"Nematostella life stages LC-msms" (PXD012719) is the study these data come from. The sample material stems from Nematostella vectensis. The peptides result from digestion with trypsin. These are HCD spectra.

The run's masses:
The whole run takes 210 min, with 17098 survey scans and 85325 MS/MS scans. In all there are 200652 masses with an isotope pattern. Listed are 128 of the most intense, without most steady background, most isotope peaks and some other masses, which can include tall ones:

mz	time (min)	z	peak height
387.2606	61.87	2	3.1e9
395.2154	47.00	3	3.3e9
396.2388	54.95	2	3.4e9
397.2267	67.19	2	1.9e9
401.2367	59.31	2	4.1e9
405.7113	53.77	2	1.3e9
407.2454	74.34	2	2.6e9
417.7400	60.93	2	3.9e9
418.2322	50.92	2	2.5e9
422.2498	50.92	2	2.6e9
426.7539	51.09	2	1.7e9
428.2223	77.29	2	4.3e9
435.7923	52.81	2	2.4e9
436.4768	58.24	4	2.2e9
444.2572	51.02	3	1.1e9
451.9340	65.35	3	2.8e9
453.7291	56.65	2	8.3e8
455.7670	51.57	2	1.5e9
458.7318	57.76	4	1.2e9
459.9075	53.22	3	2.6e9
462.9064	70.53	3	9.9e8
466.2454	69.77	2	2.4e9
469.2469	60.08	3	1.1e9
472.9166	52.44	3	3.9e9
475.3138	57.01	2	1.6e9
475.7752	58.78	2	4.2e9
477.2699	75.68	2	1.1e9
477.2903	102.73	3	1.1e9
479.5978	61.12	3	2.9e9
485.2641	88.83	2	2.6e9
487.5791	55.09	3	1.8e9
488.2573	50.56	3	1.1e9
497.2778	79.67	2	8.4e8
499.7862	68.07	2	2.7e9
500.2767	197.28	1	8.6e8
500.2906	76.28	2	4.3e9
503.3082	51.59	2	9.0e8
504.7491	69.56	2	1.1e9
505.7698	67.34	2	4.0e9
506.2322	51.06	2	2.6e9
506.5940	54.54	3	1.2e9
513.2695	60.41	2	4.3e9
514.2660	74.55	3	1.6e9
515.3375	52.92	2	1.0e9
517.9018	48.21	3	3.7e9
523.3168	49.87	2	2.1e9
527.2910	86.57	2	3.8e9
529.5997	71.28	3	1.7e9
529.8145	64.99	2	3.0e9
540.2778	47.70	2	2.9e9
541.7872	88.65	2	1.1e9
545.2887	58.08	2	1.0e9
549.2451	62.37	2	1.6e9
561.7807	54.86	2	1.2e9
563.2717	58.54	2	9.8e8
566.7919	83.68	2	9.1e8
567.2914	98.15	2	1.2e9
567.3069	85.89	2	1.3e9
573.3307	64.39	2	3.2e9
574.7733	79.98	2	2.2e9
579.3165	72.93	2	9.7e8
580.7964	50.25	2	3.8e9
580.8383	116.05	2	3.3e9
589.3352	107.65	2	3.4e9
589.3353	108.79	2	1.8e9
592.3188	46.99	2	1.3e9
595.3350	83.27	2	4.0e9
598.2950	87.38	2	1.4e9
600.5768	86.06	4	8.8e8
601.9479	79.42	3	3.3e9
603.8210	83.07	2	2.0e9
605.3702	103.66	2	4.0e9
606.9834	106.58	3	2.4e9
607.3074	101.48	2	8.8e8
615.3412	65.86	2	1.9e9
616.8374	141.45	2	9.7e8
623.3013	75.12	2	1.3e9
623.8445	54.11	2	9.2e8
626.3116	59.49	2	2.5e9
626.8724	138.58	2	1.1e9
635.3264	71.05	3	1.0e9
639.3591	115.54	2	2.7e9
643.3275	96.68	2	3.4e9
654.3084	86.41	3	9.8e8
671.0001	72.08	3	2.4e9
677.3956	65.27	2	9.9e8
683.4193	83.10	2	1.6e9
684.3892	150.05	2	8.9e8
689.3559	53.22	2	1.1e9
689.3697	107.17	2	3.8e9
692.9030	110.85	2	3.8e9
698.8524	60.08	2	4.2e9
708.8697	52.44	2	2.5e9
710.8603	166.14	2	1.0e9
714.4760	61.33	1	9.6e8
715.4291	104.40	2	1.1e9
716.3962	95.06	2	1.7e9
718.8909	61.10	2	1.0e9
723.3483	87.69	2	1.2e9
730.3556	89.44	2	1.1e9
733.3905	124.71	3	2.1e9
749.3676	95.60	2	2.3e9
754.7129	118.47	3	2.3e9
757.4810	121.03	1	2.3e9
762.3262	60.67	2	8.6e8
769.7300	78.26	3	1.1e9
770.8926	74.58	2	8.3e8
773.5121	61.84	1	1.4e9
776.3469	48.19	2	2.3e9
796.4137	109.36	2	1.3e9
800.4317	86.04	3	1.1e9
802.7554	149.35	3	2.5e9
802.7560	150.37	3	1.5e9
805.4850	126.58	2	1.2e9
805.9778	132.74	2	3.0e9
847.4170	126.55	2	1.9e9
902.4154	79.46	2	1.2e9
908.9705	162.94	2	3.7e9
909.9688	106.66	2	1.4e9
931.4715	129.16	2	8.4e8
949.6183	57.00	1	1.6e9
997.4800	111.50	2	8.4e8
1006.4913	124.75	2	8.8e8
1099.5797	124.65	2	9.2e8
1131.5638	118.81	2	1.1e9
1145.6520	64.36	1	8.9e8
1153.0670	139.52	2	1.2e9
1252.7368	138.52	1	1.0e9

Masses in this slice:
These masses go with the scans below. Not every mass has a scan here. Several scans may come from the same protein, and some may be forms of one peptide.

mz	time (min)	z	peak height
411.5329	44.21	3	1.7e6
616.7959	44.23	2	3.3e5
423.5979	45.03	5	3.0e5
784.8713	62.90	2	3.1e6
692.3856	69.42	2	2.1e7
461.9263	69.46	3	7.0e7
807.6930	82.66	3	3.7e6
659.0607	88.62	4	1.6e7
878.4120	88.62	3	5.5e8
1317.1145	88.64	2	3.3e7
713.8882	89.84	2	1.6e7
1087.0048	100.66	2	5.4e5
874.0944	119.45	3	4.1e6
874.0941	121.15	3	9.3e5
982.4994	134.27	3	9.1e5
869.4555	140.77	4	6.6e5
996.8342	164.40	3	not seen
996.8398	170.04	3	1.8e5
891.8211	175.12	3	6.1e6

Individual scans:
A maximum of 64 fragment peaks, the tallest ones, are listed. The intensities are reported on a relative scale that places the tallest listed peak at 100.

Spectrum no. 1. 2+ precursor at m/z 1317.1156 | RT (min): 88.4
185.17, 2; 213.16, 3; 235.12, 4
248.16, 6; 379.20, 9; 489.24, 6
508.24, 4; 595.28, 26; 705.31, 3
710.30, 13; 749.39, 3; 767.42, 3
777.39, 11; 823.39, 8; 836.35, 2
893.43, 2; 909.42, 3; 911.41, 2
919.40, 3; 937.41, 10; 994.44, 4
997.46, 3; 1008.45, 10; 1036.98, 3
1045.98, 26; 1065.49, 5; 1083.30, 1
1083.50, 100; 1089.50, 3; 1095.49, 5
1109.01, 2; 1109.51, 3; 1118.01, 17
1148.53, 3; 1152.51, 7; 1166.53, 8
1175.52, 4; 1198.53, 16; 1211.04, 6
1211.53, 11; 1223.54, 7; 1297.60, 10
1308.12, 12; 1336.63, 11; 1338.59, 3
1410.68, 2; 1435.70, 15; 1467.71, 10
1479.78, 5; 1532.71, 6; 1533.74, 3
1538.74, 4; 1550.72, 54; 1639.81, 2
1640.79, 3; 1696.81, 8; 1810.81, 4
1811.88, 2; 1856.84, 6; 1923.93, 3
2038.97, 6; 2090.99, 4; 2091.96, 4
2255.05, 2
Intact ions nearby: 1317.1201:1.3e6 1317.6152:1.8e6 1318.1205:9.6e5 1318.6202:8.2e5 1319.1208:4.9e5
Peak identities: y2 at 248.16, y3 at 379.20, y4 at 508.24, y5 at 595.28, y6 at 710.30, y7 at 823.39, y9 at 1083.50, y10 at 1198.53, y11 at 1297.60, y12 at 1410.68, y13 at 1467.71, y14 at 1538.74, y16 at 1696.81, y17 at 1856.84, y18²⁺ at 997.46, y19²⁺ at 1045.98, y20²⁺ at 1089.50, y21²⁺ at 1118.01, y22²⁺ at 1175.52, y23²⁺ at 1211.04, b2 at 213.16, b8 at 777.39, b9 at 937.41, b10 at 994.44, b11 at 1095.49, b12 at 1166.53, b13 at 1223.54, b14 at 1336.63, b15 at 1435.70, b16 at 1550.72, b19 at 1923.93, b20 at 2038.97, b22 at 2255.05, y9-H2O at 1065.49, y19-H2O²⁺ at 1036.98, y21-H2O²⁺ at 1109.01, b9-H2O at 919.40, b12-H2O at 1148.53, b16-H2O at 1532.71, a2 at 185.17, a8 at 749.39, a9 at 909.42, precursor-H2O²⁺ at 1308.12, int(PH) at 235.12, int(DPYL) at 489.24, int(PYLDSE) at 705.31, y21-H2O²⁺ iso1 at 1109.51, y23²⁺ iso1 at 1211.53
Match: LVADGSPHC[+57.0215]GTAGIVDPYLDSEMTK 99%
From: Amidohydrolase 3 domain-containing protein (NEMVEDRAFT_v1g202708, A7RVE1)

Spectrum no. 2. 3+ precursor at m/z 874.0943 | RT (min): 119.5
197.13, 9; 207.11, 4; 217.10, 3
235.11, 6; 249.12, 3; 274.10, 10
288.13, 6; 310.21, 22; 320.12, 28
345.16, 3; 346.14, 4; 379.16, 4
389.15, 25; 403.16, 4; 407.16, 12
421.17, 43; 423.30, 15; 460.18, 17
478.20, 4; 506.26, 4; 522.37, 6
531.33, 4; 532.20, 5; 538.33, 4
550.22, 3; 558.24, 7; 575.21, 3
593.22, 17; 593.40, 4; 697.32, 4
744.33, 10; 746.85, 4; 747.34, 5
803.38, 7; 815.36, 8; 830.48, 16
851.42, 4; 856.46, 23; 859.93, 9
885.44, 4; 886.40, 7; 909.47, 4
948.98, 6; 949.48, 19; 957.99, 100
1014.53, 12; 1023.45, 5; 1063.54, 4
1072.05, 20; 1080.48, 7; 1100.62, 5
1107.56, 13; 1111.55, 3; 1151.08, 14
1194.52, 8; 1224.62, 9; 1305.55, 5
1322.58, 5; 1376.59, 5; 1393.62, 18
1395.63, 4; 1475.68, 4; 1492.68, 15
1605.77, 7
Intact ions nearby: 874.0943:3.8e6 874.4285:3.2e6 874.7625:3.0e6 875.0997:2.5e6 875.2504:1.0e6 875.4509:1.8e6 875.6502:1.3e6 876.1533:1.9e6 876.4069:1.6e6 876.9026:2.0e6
Peak identities: y4 at 558.24, y5 at 744.33, y6 at 815.36, y7 at 886.40, y8 at 1023.45, y9 at 1080.48, y10 at 1194.52, y11 at 1322.58, y12 at 1393.62, y12²⁺ at 697.32, y13 at 1492.68, y13²⁺ at 746.85, y14 at 1605.77, y14²⁺ at 803.38, y15²⁺ at 859.93, y16²⁺ at 909.47, y17²⁺ at 957.99, y18²⁺ at 1014.53, y19²⁺ at 1072.05, y20²⁺ at 1107.56, y21²⁺ at 1151.08, y22²⁺ at 1224.62, b2 at 320.12, b3 at 407.16, b4 at 478.20, b5 at 593.22, y11-NH3 at 1305.55, y12-NH3 at 1376.59, y15-NH3²⁺ at 851.42, y17-NH3²⁺ at 949.48, y19-NH3²⁺ at 1063.54, b3-H2O at 389.15, b4-H2O at 460.18, b5-H2O at 575.21, a3 at 379.16, int(PV) at 197.13, int(FS-CO) at 207.11, int(FS-H2O) at 217.10, int(FS) at 235.11, int(SAD) at 274.10, int(IPV) at 310.21, int(FSAD) at 421.17, int(IPVL) at 423.30, int(PVLIV) at 522.37, int(PVLIVA) at 593.40, y13²⁺ iso1 at 747.34
Match: [+43.0058]-EFSADIPVLIVAQNGHAAWC[+57.0215]NHK 90%
From: Amidohydrolase 3 domain-containing protein (NEMVEDRAFT_v1g202708, A7RVE1)

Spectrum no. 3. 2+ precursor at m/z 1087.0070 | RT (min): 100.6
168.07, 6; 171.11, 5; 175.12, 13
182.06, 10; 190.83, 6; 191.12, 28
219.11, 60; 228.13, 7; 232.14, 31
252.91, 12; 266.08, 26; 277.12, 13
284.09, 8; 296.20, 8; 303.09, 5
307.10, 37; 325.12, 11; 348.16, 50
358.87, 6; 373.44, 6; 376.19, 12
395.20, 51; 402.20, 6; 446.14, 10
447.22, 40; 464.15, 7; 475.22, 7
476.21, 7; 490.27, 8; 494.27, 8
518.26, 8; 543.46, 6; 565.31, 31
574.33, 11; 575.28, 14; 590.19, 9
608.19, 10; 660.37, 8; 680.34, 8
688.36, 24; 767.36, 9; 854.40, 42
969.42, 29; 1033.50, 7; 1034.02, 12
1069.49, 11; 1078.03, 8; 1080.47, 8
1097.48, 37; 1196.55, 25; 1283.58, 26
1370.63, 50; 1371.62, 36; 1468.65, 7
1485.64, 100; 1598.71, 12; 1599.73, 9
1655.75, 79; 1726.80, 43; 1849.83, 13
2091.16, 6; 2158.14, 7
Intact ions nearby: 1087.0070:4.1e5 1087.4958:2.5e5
Peak identities: y1 at 175.12, y2 at 232.14, y3 at 395.20, y4 at 494.27, y5 at 565.31, y6 at 680.34, y7 at 767.36, y8 at 854.40, y9 at 969.42, y10 at 1097.48, y11 at 1196.55, y12 at 1283.58, y13 at 1370.63, y14 at 1485.64, y15 at 1598.71, y16 at 1655.75, y17 at 1726.80, b2 at 219.11, b3 at 348.16, b4 at 447.22, b5 at 518.26, b6 at 575.28, b7 at 688.36, y10-NH3 at 1080.47, y14-NH3 at 1468.65, a2 at 191.12, a5 at 490.27, a7 at 660.37, int(VA) at 171.11, int(VQ) at 228.13, int(FE) at 277.12, int(FEV) at 376.19
Match: AFEVAGIDSSVQDSSDAVYGR 99%
From: Amidohydrolase 3 domain-containing protein (NEMVEDRAFT_v1g202708, A7RVE1)

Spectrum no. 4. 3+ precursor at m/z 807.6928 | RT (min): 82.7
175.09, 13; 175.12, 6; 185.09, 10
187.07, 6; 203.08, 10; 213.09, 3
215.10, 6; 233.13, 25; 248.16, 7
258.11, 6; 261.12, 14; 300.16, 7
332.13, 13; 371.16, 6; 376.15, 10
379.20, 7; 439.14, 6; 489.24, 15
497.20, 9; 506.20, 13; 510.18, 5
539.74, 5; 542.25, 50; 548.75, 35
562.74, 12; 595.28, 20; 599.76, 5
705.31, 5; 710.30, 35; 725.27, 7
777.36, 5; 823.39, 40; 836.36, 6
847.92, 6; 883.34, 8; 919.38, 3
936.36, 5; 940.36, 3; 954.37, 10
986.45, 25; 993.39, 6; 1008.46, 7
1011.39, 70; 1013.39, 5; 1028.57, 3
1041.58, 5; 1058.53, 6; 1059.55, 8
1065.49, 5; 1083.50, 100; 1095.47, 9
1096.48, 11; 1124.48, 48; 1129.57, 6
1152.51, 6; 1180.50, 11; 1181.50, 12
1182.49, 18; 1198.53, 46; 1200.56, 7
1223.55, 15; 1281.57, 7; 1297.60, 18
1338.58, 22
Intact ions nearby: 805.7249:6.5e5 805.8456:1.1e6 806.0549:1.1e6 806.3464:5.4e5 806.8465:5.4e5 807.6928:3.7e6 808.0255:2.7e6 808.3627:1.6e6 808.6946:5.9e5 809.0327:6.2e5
Compared with scan 1, the neutral mass is about 212.16 Da lighter. The peaks in common include that scan's y2, y3, y5, y6, y7, y9, y10 and y11. Moved by the same mass: scan 1's b9 to 725.27 (b7 here), b11 to 883.34 (b9 here), b12 to 954.37 (b10 here), b13 to 1011.39 (b11 here), b14 to 1124.48 (b12 here).
Peak identities: y2 at 248.16, y3 at 379.20, y5 at 595.28, y6 at 710.30, y7 at 823.39, y8 at 986.45, y9 at 1083.50, y9²⁺ at 542.25, y10 at 1198.53, y10²⁺ at 599.76, y11 at 1297.60, b2 at 187.07, b7 at 725.27, b9 at 883.34, b10 at 954.37, b11 at 1011.39, b11²⁺ at 506.20, b12 at 1124.48, b12²⁺ at 562.74, b13 at 1223.55, b14 at 1338.58, y9-H2O at 1065.49, y10-NH3 at 1181.50, b10-H2O at 936.36, b11-H2O at 993.39, b11-H2O²⁺ at 497.20, a12 at 1096.48, int(SP) at 185.09, int(DP) at 213.09, int(VD) at 215.10, int(PY-CO) at 233.13, int(PY) at 261.12, int(DPY) at 376.15, int(DPYL) at 489.24, int(PYLDSE) at 705.31
Match: ADGSPHC[+57.0215]GTAGIVDPYLDSEMTK 99%
From: Amidohydrolase 3 domain-containing protein (NEMVEDRAFT_v1g202708, A7RVE1)

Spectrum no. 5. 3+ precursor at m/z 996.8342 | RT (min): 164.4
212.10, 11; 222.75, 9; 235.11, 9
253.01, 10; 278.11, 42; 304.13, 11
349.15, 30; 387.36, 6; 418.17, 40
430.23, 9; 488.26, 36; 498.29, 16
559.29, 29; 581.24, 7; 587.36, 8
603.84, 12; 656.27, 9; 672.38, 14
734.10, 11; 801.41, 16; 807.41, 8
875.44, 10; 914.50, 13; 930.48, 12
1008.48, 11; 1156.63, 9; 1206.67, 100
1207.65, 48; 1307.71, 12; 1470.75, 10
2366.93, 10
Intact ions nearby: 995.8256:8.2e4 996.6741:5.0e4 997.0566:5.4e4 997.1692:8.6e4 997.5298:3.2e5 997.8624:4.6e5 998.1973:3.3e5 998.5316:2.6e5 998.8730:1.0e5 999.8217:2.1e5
Peak identities: y9²⁺ at 498.29, y11 at 1206.67, y11²⁺ at 603.84, y12 at 1307.71, b2 at 278.11, b3 at 349.15, b6 at 656.27, b4-H2O at 418.17, b5-H2O at 581.24, int(PN) at 212.10, int(YA) at 235.11
Match: [+43.0058]-AYASYGFTTVTELAYTPNPPVDEIVVK 40%
From: Amidohydrolase 3 domain-containing protein (NEMVEDRAFT_v1g202708, A7RVE1), if the peptide is right

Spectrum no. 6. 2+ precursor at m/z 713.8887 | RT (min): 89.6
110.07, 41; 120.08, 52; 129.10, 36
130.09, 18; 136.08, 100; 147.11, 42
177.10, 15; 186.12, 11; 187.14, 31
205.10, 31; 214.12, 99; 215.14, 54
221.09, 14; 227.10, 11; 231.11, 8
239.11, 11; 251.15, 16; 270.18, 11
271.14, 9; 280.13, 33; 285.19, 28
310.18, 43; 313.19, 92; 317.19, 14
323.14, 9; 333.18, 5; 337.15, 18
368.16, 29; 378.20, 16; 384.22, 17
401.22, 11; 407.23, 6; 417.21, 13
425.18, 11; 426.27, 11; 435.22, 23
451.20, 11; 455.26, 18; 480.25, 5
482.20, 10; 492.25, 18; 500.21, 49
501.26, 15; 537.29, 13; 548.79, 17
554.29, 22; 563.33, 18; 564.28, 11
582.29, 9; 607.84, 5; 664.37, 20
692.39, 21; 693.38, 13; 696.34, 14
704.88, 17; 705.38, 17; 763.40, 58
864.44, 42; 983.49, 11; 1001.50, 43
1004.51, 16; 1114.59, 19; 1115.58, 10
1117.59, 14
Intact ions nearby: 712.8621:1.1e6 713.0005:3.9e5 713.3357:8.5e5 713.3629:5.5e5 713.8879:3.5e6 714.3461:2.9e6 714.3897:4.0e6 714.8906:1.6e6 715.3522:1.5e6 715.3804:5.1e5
Peak identities: y1 at 147.11, y2 at 310.18, y6 at 763.40, y7 at 864.44, y8 at 1001.50, y8²⁺ at 501.26, y9 at 1114.59, b2 at 214.12, b3 at 313.19, b4 at 426.27, b5 at 563.33, b6 at 664.37, b9 at 1004.51, b10 at 1117.59, y1-H2O at 129.10, y1-NH3 at 130.09, y8-H2O at 983.49, y8-H2O²⁺ at 492.25, y9-H2O²⁺ at 548.79, a2 at 186.12, a3 at 285.19, precursor-H2O²⁺ at 704.88, precursor-NH3²⁺ at 705.38, int(PE) at 227.10, int(HT) at 239.11, int(LH) at 251.15, H immonium at 110.07, Y immonium at 136.08
Match: [+43.0058]-GLVLHTPENLYK 85%
From: Amidohydrolase 3 domain-containing protein (NEMVEDRAFT_v1g202708, A7RVE1)

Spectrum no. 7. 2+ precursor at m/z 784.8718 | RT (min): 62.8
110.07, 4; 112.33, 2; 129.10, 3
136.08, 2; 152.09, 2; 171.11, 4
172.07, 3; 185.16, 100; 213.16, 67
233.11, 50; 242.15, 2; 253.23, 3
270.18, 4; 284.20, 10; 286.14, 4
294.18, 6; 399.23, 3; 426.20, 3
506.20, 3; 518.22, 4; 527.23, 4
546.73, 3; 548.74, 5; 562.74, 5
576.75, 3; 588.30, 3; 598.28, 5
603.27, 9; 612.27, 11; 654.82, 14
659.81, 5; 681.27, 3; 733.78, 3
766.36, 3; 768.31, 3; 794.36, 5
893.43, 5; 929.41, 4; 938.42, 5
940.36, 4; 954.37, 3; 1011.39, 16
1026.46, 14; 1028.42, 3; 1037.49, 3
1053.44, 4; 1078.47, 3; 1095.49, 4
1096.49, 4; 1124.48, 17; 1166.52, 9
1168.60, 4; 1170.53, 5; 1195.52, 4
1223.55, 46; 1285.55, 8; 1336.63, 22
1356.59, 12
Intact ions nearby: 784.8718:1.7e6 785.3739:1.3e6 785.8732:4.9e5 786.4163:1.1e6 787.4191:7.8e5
Relative to scan 1, this peptide measures about 1064.49 Da lighter. Recurring here: that scan's b2, b11, b12, b13 and b14. Moved by the same mass: that scan's y11 to 233.11 (y2 here).
Peak identities: y2 at 233.11, y9 at 929.41, y10 at 1026.46, y12 at 1170.53, y13 at 1285.55, y14 at 1356.59, b2 at 213.16, b3 at 284.20, b4 at 399.23, b11 at 1095.49, b12 at 1166.52, b13 at 1223.55, b13²⁺ at 612.27, b14 at 1336.63, y12-H2O²⁺ at 576.75, b13-H2O²⁺ at 603.27, b14-H2O²⁺ at 659.81, a2 at 185.16, int(VA) at 171.11, int(AGI) at 242.15, int(GIV) at 270.18, int(VAD) at 286.14, H immonium at 110.07, b11 iso1 at 1096.49
Match: LVADGSPHC[+57.0215]GTAGIVD 99%
From: Amidohydrolase 3 domain-containing protein (NEMVEDRAFT_v1g202708, A7RVE1)

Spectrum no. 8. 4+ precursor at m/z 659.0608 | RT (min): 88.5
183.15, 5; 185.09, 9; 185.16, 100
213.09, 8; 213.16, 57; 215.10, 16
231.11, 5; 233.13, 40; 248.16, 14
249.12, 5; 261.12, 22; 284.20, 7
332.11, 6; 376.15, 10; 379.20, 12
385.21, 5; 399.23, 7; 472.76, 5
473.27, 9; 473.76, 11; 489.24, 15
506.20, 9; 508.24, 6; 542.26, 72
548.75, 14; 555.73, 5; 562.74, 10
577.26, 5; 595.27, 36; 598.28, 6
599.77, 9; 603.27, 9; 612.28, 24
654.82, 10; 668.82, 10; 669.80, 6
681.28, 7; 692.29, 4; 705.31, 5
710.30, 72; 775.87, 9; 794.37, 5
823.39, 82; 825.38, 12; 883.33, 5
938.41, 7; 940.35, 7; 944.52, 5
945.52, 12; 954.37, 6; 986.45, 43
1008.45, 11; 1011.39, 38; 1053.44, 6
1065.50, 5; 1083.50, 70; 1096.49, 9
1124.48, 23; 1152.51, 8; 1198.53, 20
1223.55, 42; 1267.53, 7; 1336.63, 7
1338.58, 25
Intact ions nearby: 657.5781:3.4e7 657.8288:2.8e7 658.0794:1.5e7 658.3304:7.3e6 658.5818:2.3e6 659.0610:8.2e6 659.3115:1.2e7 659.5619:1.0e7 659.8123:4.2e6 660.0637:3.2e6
The same neutral mass as scan 1, at another charge and at about the same time. Shared peaks include that scan's y2, y3, y4, y5, y6, y7, y9 and y10.
Peak identities: y2 at 248.16, y3 at 379.20, y4 at 508.24, y5 at 595.27, y6 at 710.30, y7 at 823.39, y8 at 986.45, y9 at 1083.50, y9²⁺ at 542.26, y10 at 1198.53, y10²⁺ at 599.77, b2 at 213.16, b3 at 284.20, b4 at 399.23, b13 at 1223.55, b13²⁺ at 612.28, b14 at 1336.63, b14²⁺ at 668.82, b16²⁺ at 775.87, y5-H2O at 577.26, y6-H2O at 692.29, y9-H2O at 1065.50, b13-H2O²⁺ at 603.27, a2 at 185.16, int(SP) at 185.09, int(DP) at 213.09, int(VD) at 215.10, int(PY-CO) at 233.13, int(PY) at 261.12, int(DSE) at 332.11, int(DPY) at 376.15, int(GIVD) at 385.21, int(DPYL) at 489.24, int(PYLDSE) at 705.31
Match: LVADGSPHC[+57.0215]GTAGIVDPYLDSEMTK 99%
From: Amidohydrolase 3 domain-containing protein (NEMVEDRAFT_v1g202708, A7RVE1)

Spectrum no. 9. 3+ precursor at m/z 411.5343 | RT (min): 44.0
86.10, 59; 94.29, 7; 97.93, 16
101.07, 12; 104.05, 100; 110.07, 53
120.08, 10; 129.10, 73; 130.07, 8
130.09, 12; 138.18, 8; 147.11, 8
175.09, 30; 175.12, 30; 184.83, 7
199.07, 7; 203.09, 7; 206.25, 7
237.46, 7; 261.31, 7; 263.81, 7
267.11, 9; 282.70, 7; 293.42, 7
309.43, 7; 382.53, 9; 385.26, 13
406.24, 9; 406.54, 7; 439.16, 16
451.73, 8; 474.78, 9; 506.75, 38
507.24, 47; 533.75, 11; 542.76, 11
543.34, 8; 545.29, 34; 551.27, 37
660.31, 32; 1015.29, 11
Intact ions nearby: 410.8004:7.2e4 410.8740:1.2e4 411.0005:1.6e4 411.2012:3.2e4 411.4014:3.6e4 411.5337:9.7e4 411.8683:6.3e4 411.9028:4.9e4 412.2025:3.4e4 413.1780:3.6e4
Peak identities: y1 at 175.12, y3 at 385.26, y4 at 545.29, y5 at 660.31, y7²⁺ at 451.73, y9²⁺ at 551.27, b2 at 203.09, y8-H2O²⁺ at 506.75, y8-NH3²⁺ at 507.24, y9-NH3²⁺ at 542.76, a2 at 175.09, L/I immonium at 86.10, Q immonium at 101.07, M immonium at 104.05
Match: MAQNKDC[+57.0215]PIR 99%
From: Amidohydrolase 3 domain-containing protein (NEMVEDRAFT_v1g202708, A7RVE1)

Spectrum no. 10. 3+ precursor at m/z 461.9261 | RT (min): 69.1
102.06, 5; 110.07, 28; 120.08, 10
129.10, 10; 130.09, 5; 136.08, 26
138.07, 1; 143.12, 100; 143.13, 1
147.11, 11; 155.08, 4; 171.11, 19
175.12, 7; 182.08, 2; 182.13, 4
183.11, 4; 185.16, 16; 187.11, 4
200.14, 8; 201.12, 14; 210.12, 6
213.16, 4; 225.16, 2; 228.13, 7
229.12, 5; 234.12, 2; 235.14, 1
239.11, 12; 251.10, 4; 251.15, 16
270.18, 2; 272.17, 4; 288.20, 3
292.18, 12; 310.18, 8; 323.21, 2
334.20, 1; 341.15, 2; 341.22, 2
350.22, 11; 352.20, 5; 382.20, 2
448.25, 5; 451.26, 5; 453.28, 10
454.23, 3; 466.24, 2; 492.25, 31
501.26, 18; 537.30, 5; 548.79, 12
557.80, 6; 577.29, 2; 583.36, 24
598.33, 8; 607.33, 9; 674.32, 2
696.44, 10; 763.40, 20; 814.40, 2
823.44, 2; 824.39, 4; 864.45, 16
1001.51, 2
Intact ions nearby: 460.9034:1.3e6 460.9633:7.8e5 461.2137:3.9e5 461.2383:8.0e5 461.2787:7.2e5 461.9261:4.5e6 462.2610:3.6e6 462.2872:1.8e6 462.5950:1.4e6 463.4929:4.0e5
Relative to scan 6, the neutral mass is about 43.01 Da lighter. Recurring here: scan 6's y1, y2, y6, y7, y8 and y8²⁺. Shifted by that mass: scan 6's b2 to 171.11, b3 to 270.18.
Peak identities: y1 at 147.11, y2 at 310.18, y4 at 537.30, y6 at 763.40, y6²⁺ at 382.20, y7 at 864.45, y8 at 1001.51, y8²⁺ at 501.26, y9²⁺ at 557.80, y10²⁺ at 607.33, b2 at 171.11, b3 at 270.18, y1-H2O at 129.10, y1-NH3 at 130.09, y8-H2O²⁺ at 492.25, y9-H2O²⁺ at 548.79, y10-H2O²⁺ at 598.33, a2 at 143.12, int(LV-CO) at 185.16, int(NL-CO) at 200.14, int(LV) at 213.16, int(NL) at 228.13, int(HT) at 239.11, int(LH) at 251.15, int(PEN) at 341.15, int(VLH) at 350.22, int(LHT) at 352.20, int(VLHT) at 451.26, int(PENL) at 454.23, E immonium at 102.06, H immonium at 110.07, Y immonium at 136.08
Match: GLVLHTPENLYK 99%
From: Amidohydrolase 3 domain-containing protein (NEMVEDRAFT_v1g202708, A7RVE1)

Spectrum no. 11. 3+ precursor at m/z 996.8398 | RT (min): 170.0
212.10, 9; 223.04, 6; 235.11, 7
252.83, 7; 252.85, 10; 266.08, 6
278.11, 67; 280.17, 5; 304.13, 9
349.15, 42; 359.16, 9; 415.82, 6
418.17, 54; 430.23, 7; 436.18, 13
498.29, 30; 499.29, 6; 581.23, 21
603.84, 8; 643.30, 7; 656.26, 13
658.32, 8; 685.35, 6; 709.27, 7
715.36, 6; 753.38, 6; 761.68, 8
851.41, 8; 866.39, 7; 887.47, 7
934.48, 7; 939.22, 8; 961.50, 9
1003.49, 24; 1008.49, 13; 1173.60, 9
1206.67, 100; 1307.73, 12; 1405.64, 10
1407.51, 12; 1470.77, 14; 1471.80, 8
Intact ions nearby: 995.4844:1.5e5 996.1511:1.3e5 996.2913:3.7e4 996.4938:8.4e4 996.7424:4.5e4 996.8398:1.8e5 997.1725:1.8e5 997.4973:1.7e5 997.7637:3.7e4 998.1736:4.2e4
Peak identities: y9²⁺ at 498.29, y11 at 1206.67, y11²⁺ at 603.84, y12 at 1307.73, y13 at 1470.77, b2 at 278.11, b3 at 349.15, b4 at 436.18, b6 at 656.26, y17-NH3²⁺ at 934.48, b4-H2O at 418.17, b5-H2O at 581.23, int(PN) at 212.10, int(YA) at 235.11
Match: [+43.0058]-AYASYGFTTVTELAYTPNPPVDEIVVK 40%
From: Amidohydrolase 3 domain-containing protein (NEMVEDRAFT_v1g202708, A7RVE1), if the peptide is right

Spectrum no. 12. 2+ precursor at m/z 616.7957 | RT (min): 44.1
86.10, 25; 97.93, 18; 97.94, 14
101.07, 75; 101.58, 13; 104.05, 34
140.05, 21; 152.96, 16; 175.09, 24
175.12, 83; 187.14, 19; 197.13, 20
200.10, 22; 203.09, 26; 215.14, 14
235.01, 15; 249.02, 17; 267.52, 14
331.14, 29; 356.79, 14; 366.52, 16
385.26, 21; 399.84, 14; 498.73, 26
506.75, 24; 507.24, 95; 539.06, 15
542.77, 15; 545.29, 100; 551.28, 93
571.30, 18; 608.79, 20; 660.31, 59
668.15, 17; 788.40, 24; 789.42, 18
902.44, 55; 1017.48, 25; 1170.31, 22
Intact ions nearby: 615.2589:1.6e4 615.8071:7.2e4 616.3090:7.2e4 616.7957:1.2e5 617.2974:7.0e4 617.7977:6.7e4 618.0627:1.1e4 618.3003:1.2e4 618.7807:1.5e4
Same neutral mass as scan 9, at another charge and at about the same time. Recurring here: scan 9's b2, y1, y3, y4, y5 and y9²⁺.
Peak identities: y1 at 175.12, y3 at 385.26, y4 at 545.29, y5 at 660.31, y6 at 788.40, y7 at 902.44, y9²⁺ at 551.28, b2 at 203.09, b3 at 331.14, y8-H2O²⁺ at 506.75, y8-NH3²⁺ at 507.24, y9-NH3²⁺ at 542.77, a2 at 175.09, int(AQ) at 200.10, L/I immonium at 86.10, Q immonium at 101.07, M immonium at 104.05
Match: MAQNKDC[+57.0215]PIR 99%
From: Amidohydrolase 3 domain-containing protein (NEMVEDRAFT_v1g202708, A7RVE1)

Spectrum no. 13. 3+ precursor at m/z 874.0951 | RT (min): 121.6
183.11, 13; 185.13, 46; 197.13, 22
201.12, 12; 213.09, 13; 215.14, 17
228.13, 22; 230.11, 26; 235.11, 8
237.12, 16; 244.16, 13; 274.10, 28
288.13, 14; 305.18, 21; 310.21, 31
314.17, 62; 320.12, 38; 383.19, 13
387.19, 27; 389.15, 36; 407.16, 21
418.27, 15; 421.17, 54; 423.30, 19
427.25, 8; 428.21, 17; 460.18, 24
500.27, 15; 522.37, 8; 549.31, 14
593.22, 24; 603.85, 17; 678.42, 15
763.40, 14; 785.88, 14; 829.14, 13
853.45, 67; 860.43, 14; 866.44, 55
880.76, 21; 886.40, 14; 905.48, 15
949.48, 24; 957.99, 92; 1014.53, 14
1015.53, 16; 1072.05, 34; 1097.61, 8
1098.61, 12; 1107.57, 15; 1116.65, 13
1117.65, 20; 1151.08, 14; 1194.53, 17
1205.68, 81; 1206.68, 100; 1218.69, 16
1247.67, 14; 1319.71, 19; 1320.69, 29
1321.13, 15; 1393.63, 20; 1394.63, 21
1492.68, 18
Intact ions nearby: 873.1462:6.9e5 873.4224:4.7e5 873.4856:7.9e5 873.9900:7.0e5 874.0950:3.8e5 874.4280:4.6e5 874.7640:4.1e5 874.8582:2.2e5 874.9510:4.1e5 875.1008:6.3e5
Peak identities: y7 at 886.40, y10 at 1194.53, y13 at 1492.68, y17²⁺ at 957.99, y18²⁺ at 1014.53, y19²⁺ at 1072.05, y20²⁺ at 1107.57, y21²⁺ at 1151.08, b2 at 320.12, b3 at 407.16, b5 at 593.22, y17-NH3²⁺ at 949.48, b3-H2O at 389.15, b4-H2O at 460.18, int(SAD) at 274.10, int(IPV) at 310.21, int(SADI) at 387.19, int(FSAD) at 421.17, int(IPVL) at 423.30, int(PVLIV) at 522.37
Match: [+43.0058]-EFSADIPVLIVAQNGHAAWC[+57.0215]NHK 40%
From: Amidohydrolase 3 domain-containing protein (NEMVEDRAFT_v1g202708, A7RVE1), if the peptide is right

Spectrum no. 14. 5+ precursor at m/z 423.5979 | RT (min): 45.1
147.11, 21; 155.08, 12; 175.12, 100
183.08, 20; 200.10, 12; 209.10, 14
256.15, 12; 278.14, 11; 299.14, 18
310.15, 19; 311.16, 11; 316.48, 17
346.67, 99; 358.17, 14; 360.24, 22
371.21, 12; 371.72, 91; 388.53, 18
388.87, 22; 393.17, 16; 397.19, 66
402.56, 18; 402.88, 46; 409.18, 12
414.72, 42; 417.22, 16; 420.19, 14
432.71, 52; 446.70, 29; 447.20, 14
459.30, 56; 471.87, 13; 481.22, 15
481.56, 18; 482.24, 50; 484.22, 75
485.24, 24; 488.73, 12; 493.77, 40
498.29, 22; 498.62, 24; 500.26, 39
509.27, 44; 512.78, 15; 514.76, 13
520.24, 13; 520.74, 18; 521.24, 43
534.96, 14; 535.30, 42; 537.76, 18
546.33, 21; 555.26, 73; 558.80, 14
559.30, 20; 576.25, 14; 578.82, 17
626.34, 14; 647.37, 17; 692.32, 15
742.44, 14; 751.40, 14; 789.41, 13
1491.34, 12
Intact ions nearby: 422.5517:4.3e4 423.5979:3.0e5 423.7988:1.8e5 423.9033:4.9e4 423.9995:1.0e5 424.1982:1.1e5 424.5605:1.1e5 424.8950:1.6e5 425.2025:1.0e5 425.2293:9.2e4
Peak identities: y1 at 175.12, y4 at 484.22, y5 at 555.26, y5²⁺ at 278.14, y6 at 692.32, y6²⁺ at 346.67, y7²⁺ at 397.19, y8²⁺ at 432.71, y9²⁺ at 482.24, b6²⁺ at 446.70, b8²⁺ at 576.25, y10-NH3²⁺ at 537.76, precursor-NH3⁵⁺ at 420.19, int(ATH) at 310.15
Match: [+57.0215]-YYHEKNMQVATHAHGDR 30%; else YYH[+57.0215]EKNMQVATHAHGDR 20%; else YYHEK[+57.0215]NMQVATHAHGDR 15%
Localization is not certain.
From: Amidohydrolase 3 domain-containing protein (NEMVEDRAFT_v1g202708, A7RVE1), if the peptide is right

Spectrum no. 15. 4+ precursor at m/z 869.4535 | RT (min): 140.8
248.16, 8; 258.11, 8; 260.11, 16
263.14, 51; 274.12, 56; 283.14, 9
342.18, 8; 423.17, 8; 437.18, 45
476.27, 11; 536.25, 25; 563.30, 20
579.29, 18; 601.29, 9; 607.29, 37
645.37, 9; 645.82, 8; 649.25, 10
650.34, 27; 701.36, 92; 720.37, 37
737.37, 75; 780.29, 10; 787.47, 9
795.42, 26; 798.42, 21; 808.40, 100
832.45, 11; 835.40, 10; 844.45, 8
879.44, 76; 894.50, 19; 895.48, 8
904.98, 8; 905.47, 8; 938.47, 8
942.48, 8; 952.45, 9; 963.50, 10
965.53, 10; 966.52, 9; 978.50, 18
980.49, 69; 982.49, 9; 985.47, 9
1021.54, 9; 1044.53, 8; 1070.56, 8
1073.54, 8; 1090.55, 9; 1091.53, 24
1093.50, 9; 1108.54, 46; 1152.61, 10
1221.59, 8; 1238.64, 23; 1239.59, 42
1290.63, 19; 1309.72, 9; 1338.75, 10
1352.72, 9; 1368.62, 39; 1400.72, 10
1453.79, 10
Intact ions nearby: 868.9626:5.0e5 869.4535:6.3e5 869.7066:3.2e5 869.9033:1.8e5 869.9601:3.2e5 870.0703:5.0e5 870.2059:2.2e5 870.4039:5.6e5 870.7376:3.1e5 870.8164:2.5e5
Peak identities: no ion series assigned
Match: unassigned

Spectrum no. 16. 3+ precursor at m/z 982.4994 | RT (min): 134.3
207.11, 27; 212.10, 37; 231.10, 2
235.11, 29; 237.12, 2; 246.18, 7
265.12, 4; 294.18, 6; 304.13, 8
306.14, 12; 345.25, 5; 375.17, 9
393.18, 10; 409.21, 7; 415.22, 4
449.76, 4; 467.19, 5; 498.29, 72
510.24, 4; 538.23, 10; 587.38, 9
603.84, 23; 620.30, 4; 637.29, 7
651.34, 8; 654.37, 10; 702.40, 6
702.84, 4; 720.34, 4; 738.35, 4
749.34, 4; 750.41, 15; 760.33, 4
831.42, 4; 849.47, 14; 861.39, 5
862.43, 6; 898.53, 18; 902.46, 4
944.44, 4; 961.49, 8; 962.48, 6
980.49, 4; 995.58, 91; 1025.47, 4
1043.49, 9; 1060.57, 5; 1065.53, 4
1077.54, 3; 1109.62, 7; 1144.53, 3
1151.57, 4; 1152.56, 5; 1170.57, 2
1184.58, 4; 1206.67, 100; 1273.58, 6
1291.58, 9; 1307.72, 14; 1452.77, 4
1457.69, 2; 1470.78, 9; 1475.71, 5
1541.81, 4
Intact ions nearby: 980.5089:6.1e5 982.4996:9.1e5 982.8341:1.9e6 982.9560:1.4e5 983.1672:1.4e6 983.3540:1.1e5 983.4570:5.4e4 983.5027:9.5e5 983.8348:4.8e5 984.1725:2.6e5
Peak identities: y2 at 246.18, y3 at 345.25, y5 at 587.38, y6 at 702.40, y8 at 898.53, y8²⁺ at 449.76, y9 at 995.58, y9²⁺ at 498.29, y10 at 1109.62, y11 at 1206.67, y11²⁺ at 603.84, y12 at 1307.72, y12²⁺ at 654.37, y13 at 1470.78, y14 at 1541.81, b2 at 235.11, b3 at 306.14, b4 at 393.18, b7 at 760.33, b12 at 1291.58, b14 at 1475.71, y13-H2O at 1452.77, b4-H2O at 375.17, b5-H2O at 538.23, b10-H2O at 1043.49, b11-H2O at 1144.53, b12-H2O at 1273.58, b14-H2O at 1457.69, a2 at 207.11, int(PN) at 212.10, int(TE) at 231.10, int(YT-CO) at 237.12, int(YT) at 265.12, int(PPV) at 294.18, int(PPVD) at 409.21, int(TELA) at 415.22, int(PNPPVD) at 620.30, int(PPVDEI) at 651.34
Match: AYASYGFTTVTELAYTPNPPVDEIVVK 99%
From: Amidohydrolase 3 domain-containing protein (NEMVEDRAFT_v1g202708, A7RVE1)

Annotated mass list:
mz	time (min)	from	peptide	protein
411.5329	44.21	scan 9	MAQNKDC[+57.0215]PIR	Amidohydrolase 3 domain-containing protein (A7RVE1)
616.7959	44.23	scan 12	MAQNKDC[+57.0215]PIR	Amidohydrolase 3 domain-containing protein (A7RVE1)
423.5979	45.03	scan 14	[+57.0215]-YYHEKNMQVATHAHGDR (only a guess)	Amidohydrolase 3 domain-containing protein (A7RVE1), if the peptide is right
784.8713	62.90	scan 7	LVADGSPHC[+57.0215]GTAGIVD	Amidohydrolase 3 domain-containing protein (A7RVE1)
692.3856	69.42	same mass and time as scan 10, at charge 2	GLVLHTPENLYK	Amidohydrolase 3 domain-containing protein (A7RVE1)
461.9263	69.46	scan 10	GLVLHTPENLYK	Amidohydrolase 3 domain-containing protein (A7RVE1)
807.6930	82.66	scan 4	ADGSPHC[+57.0215]GTAGIVDPYLDSEMTK	Amidohydrolase 3 domain-containing protein (A7RVE1)
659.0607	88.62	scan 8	LVADGSPHC[+57.0215]GTAGIVDPYLDSEMTK	Amidohydrolase 3 domain-containing protein (A7RVE1)
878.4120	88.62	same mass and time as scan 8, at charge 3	LVADGSPHC[+57.0215]GTAGIVDPYLDSEMTK	Amidohydrolase 3 domain-containing protein (A7RVE1)
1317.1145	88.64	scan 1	LVADGSPHC[+57.0215]GTAGIVDPYLDSEMTK	Amidohydrolase 3 domain-containing protein (A7RVE1)
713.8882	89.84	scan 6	[+43.0058]-GLVLHTPENLYK	Amidohydrolase 3 domain-containing protein (A7RVE1)
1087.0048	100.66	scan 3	AFEVAGIDSSVQDSSDAVYGR	Amidohydrolase 3 domain-containing protein (A7RVE1)
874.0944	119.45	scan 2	[+43.0058]-EFSADIPVLIVAQNGHAAWC[+57.0215]NHK	Amidohydrolase 3 domain-containing protein (A7RVE1)
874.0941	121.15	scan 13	[+43.0058]-EFSADIPVLIVAQNGHAAWC[+57.0215]NHK (only a guess)	Amidohydrolase 3 domain-containing protein (A7RVE1), if the peptide is right
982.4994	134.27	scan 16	AYASYGFTTVTELAYTPNPPVDEIVVK	Amidohydrolase 3 domain-containing protein (A7RVE1)
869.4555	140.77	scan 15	no label	-
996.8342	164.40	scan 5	[+43.0058]-AYASYGFTTVTELAYTPNPPVDEIVVK (only a guess)	Amidohydrolase 3 domain-containing protein (A7RVE1), if the peptide is right
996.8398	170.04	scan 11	[+43.0058]-AYASYGFTTVTELAYTPNPPVDEIVVK (only a guess)	Amidohydrolase 3 domain-containing protein (A7RVE1), if the peptide is right
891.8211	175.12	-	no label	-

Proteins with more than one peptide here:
- Scans 1, 2, 3, 4, 6, 7, 8, 9, 10, 12 and 16: 8 peptides of Amidohydrolase 3 domain-containing protein (NEMVEDRAFT_v1g202708, A7RVE1). These scans cover residues 142-185, 226-262, 295-319 and 330-341 of its 572 residues. Scans 5, 11, 13 and 14 may belong here too.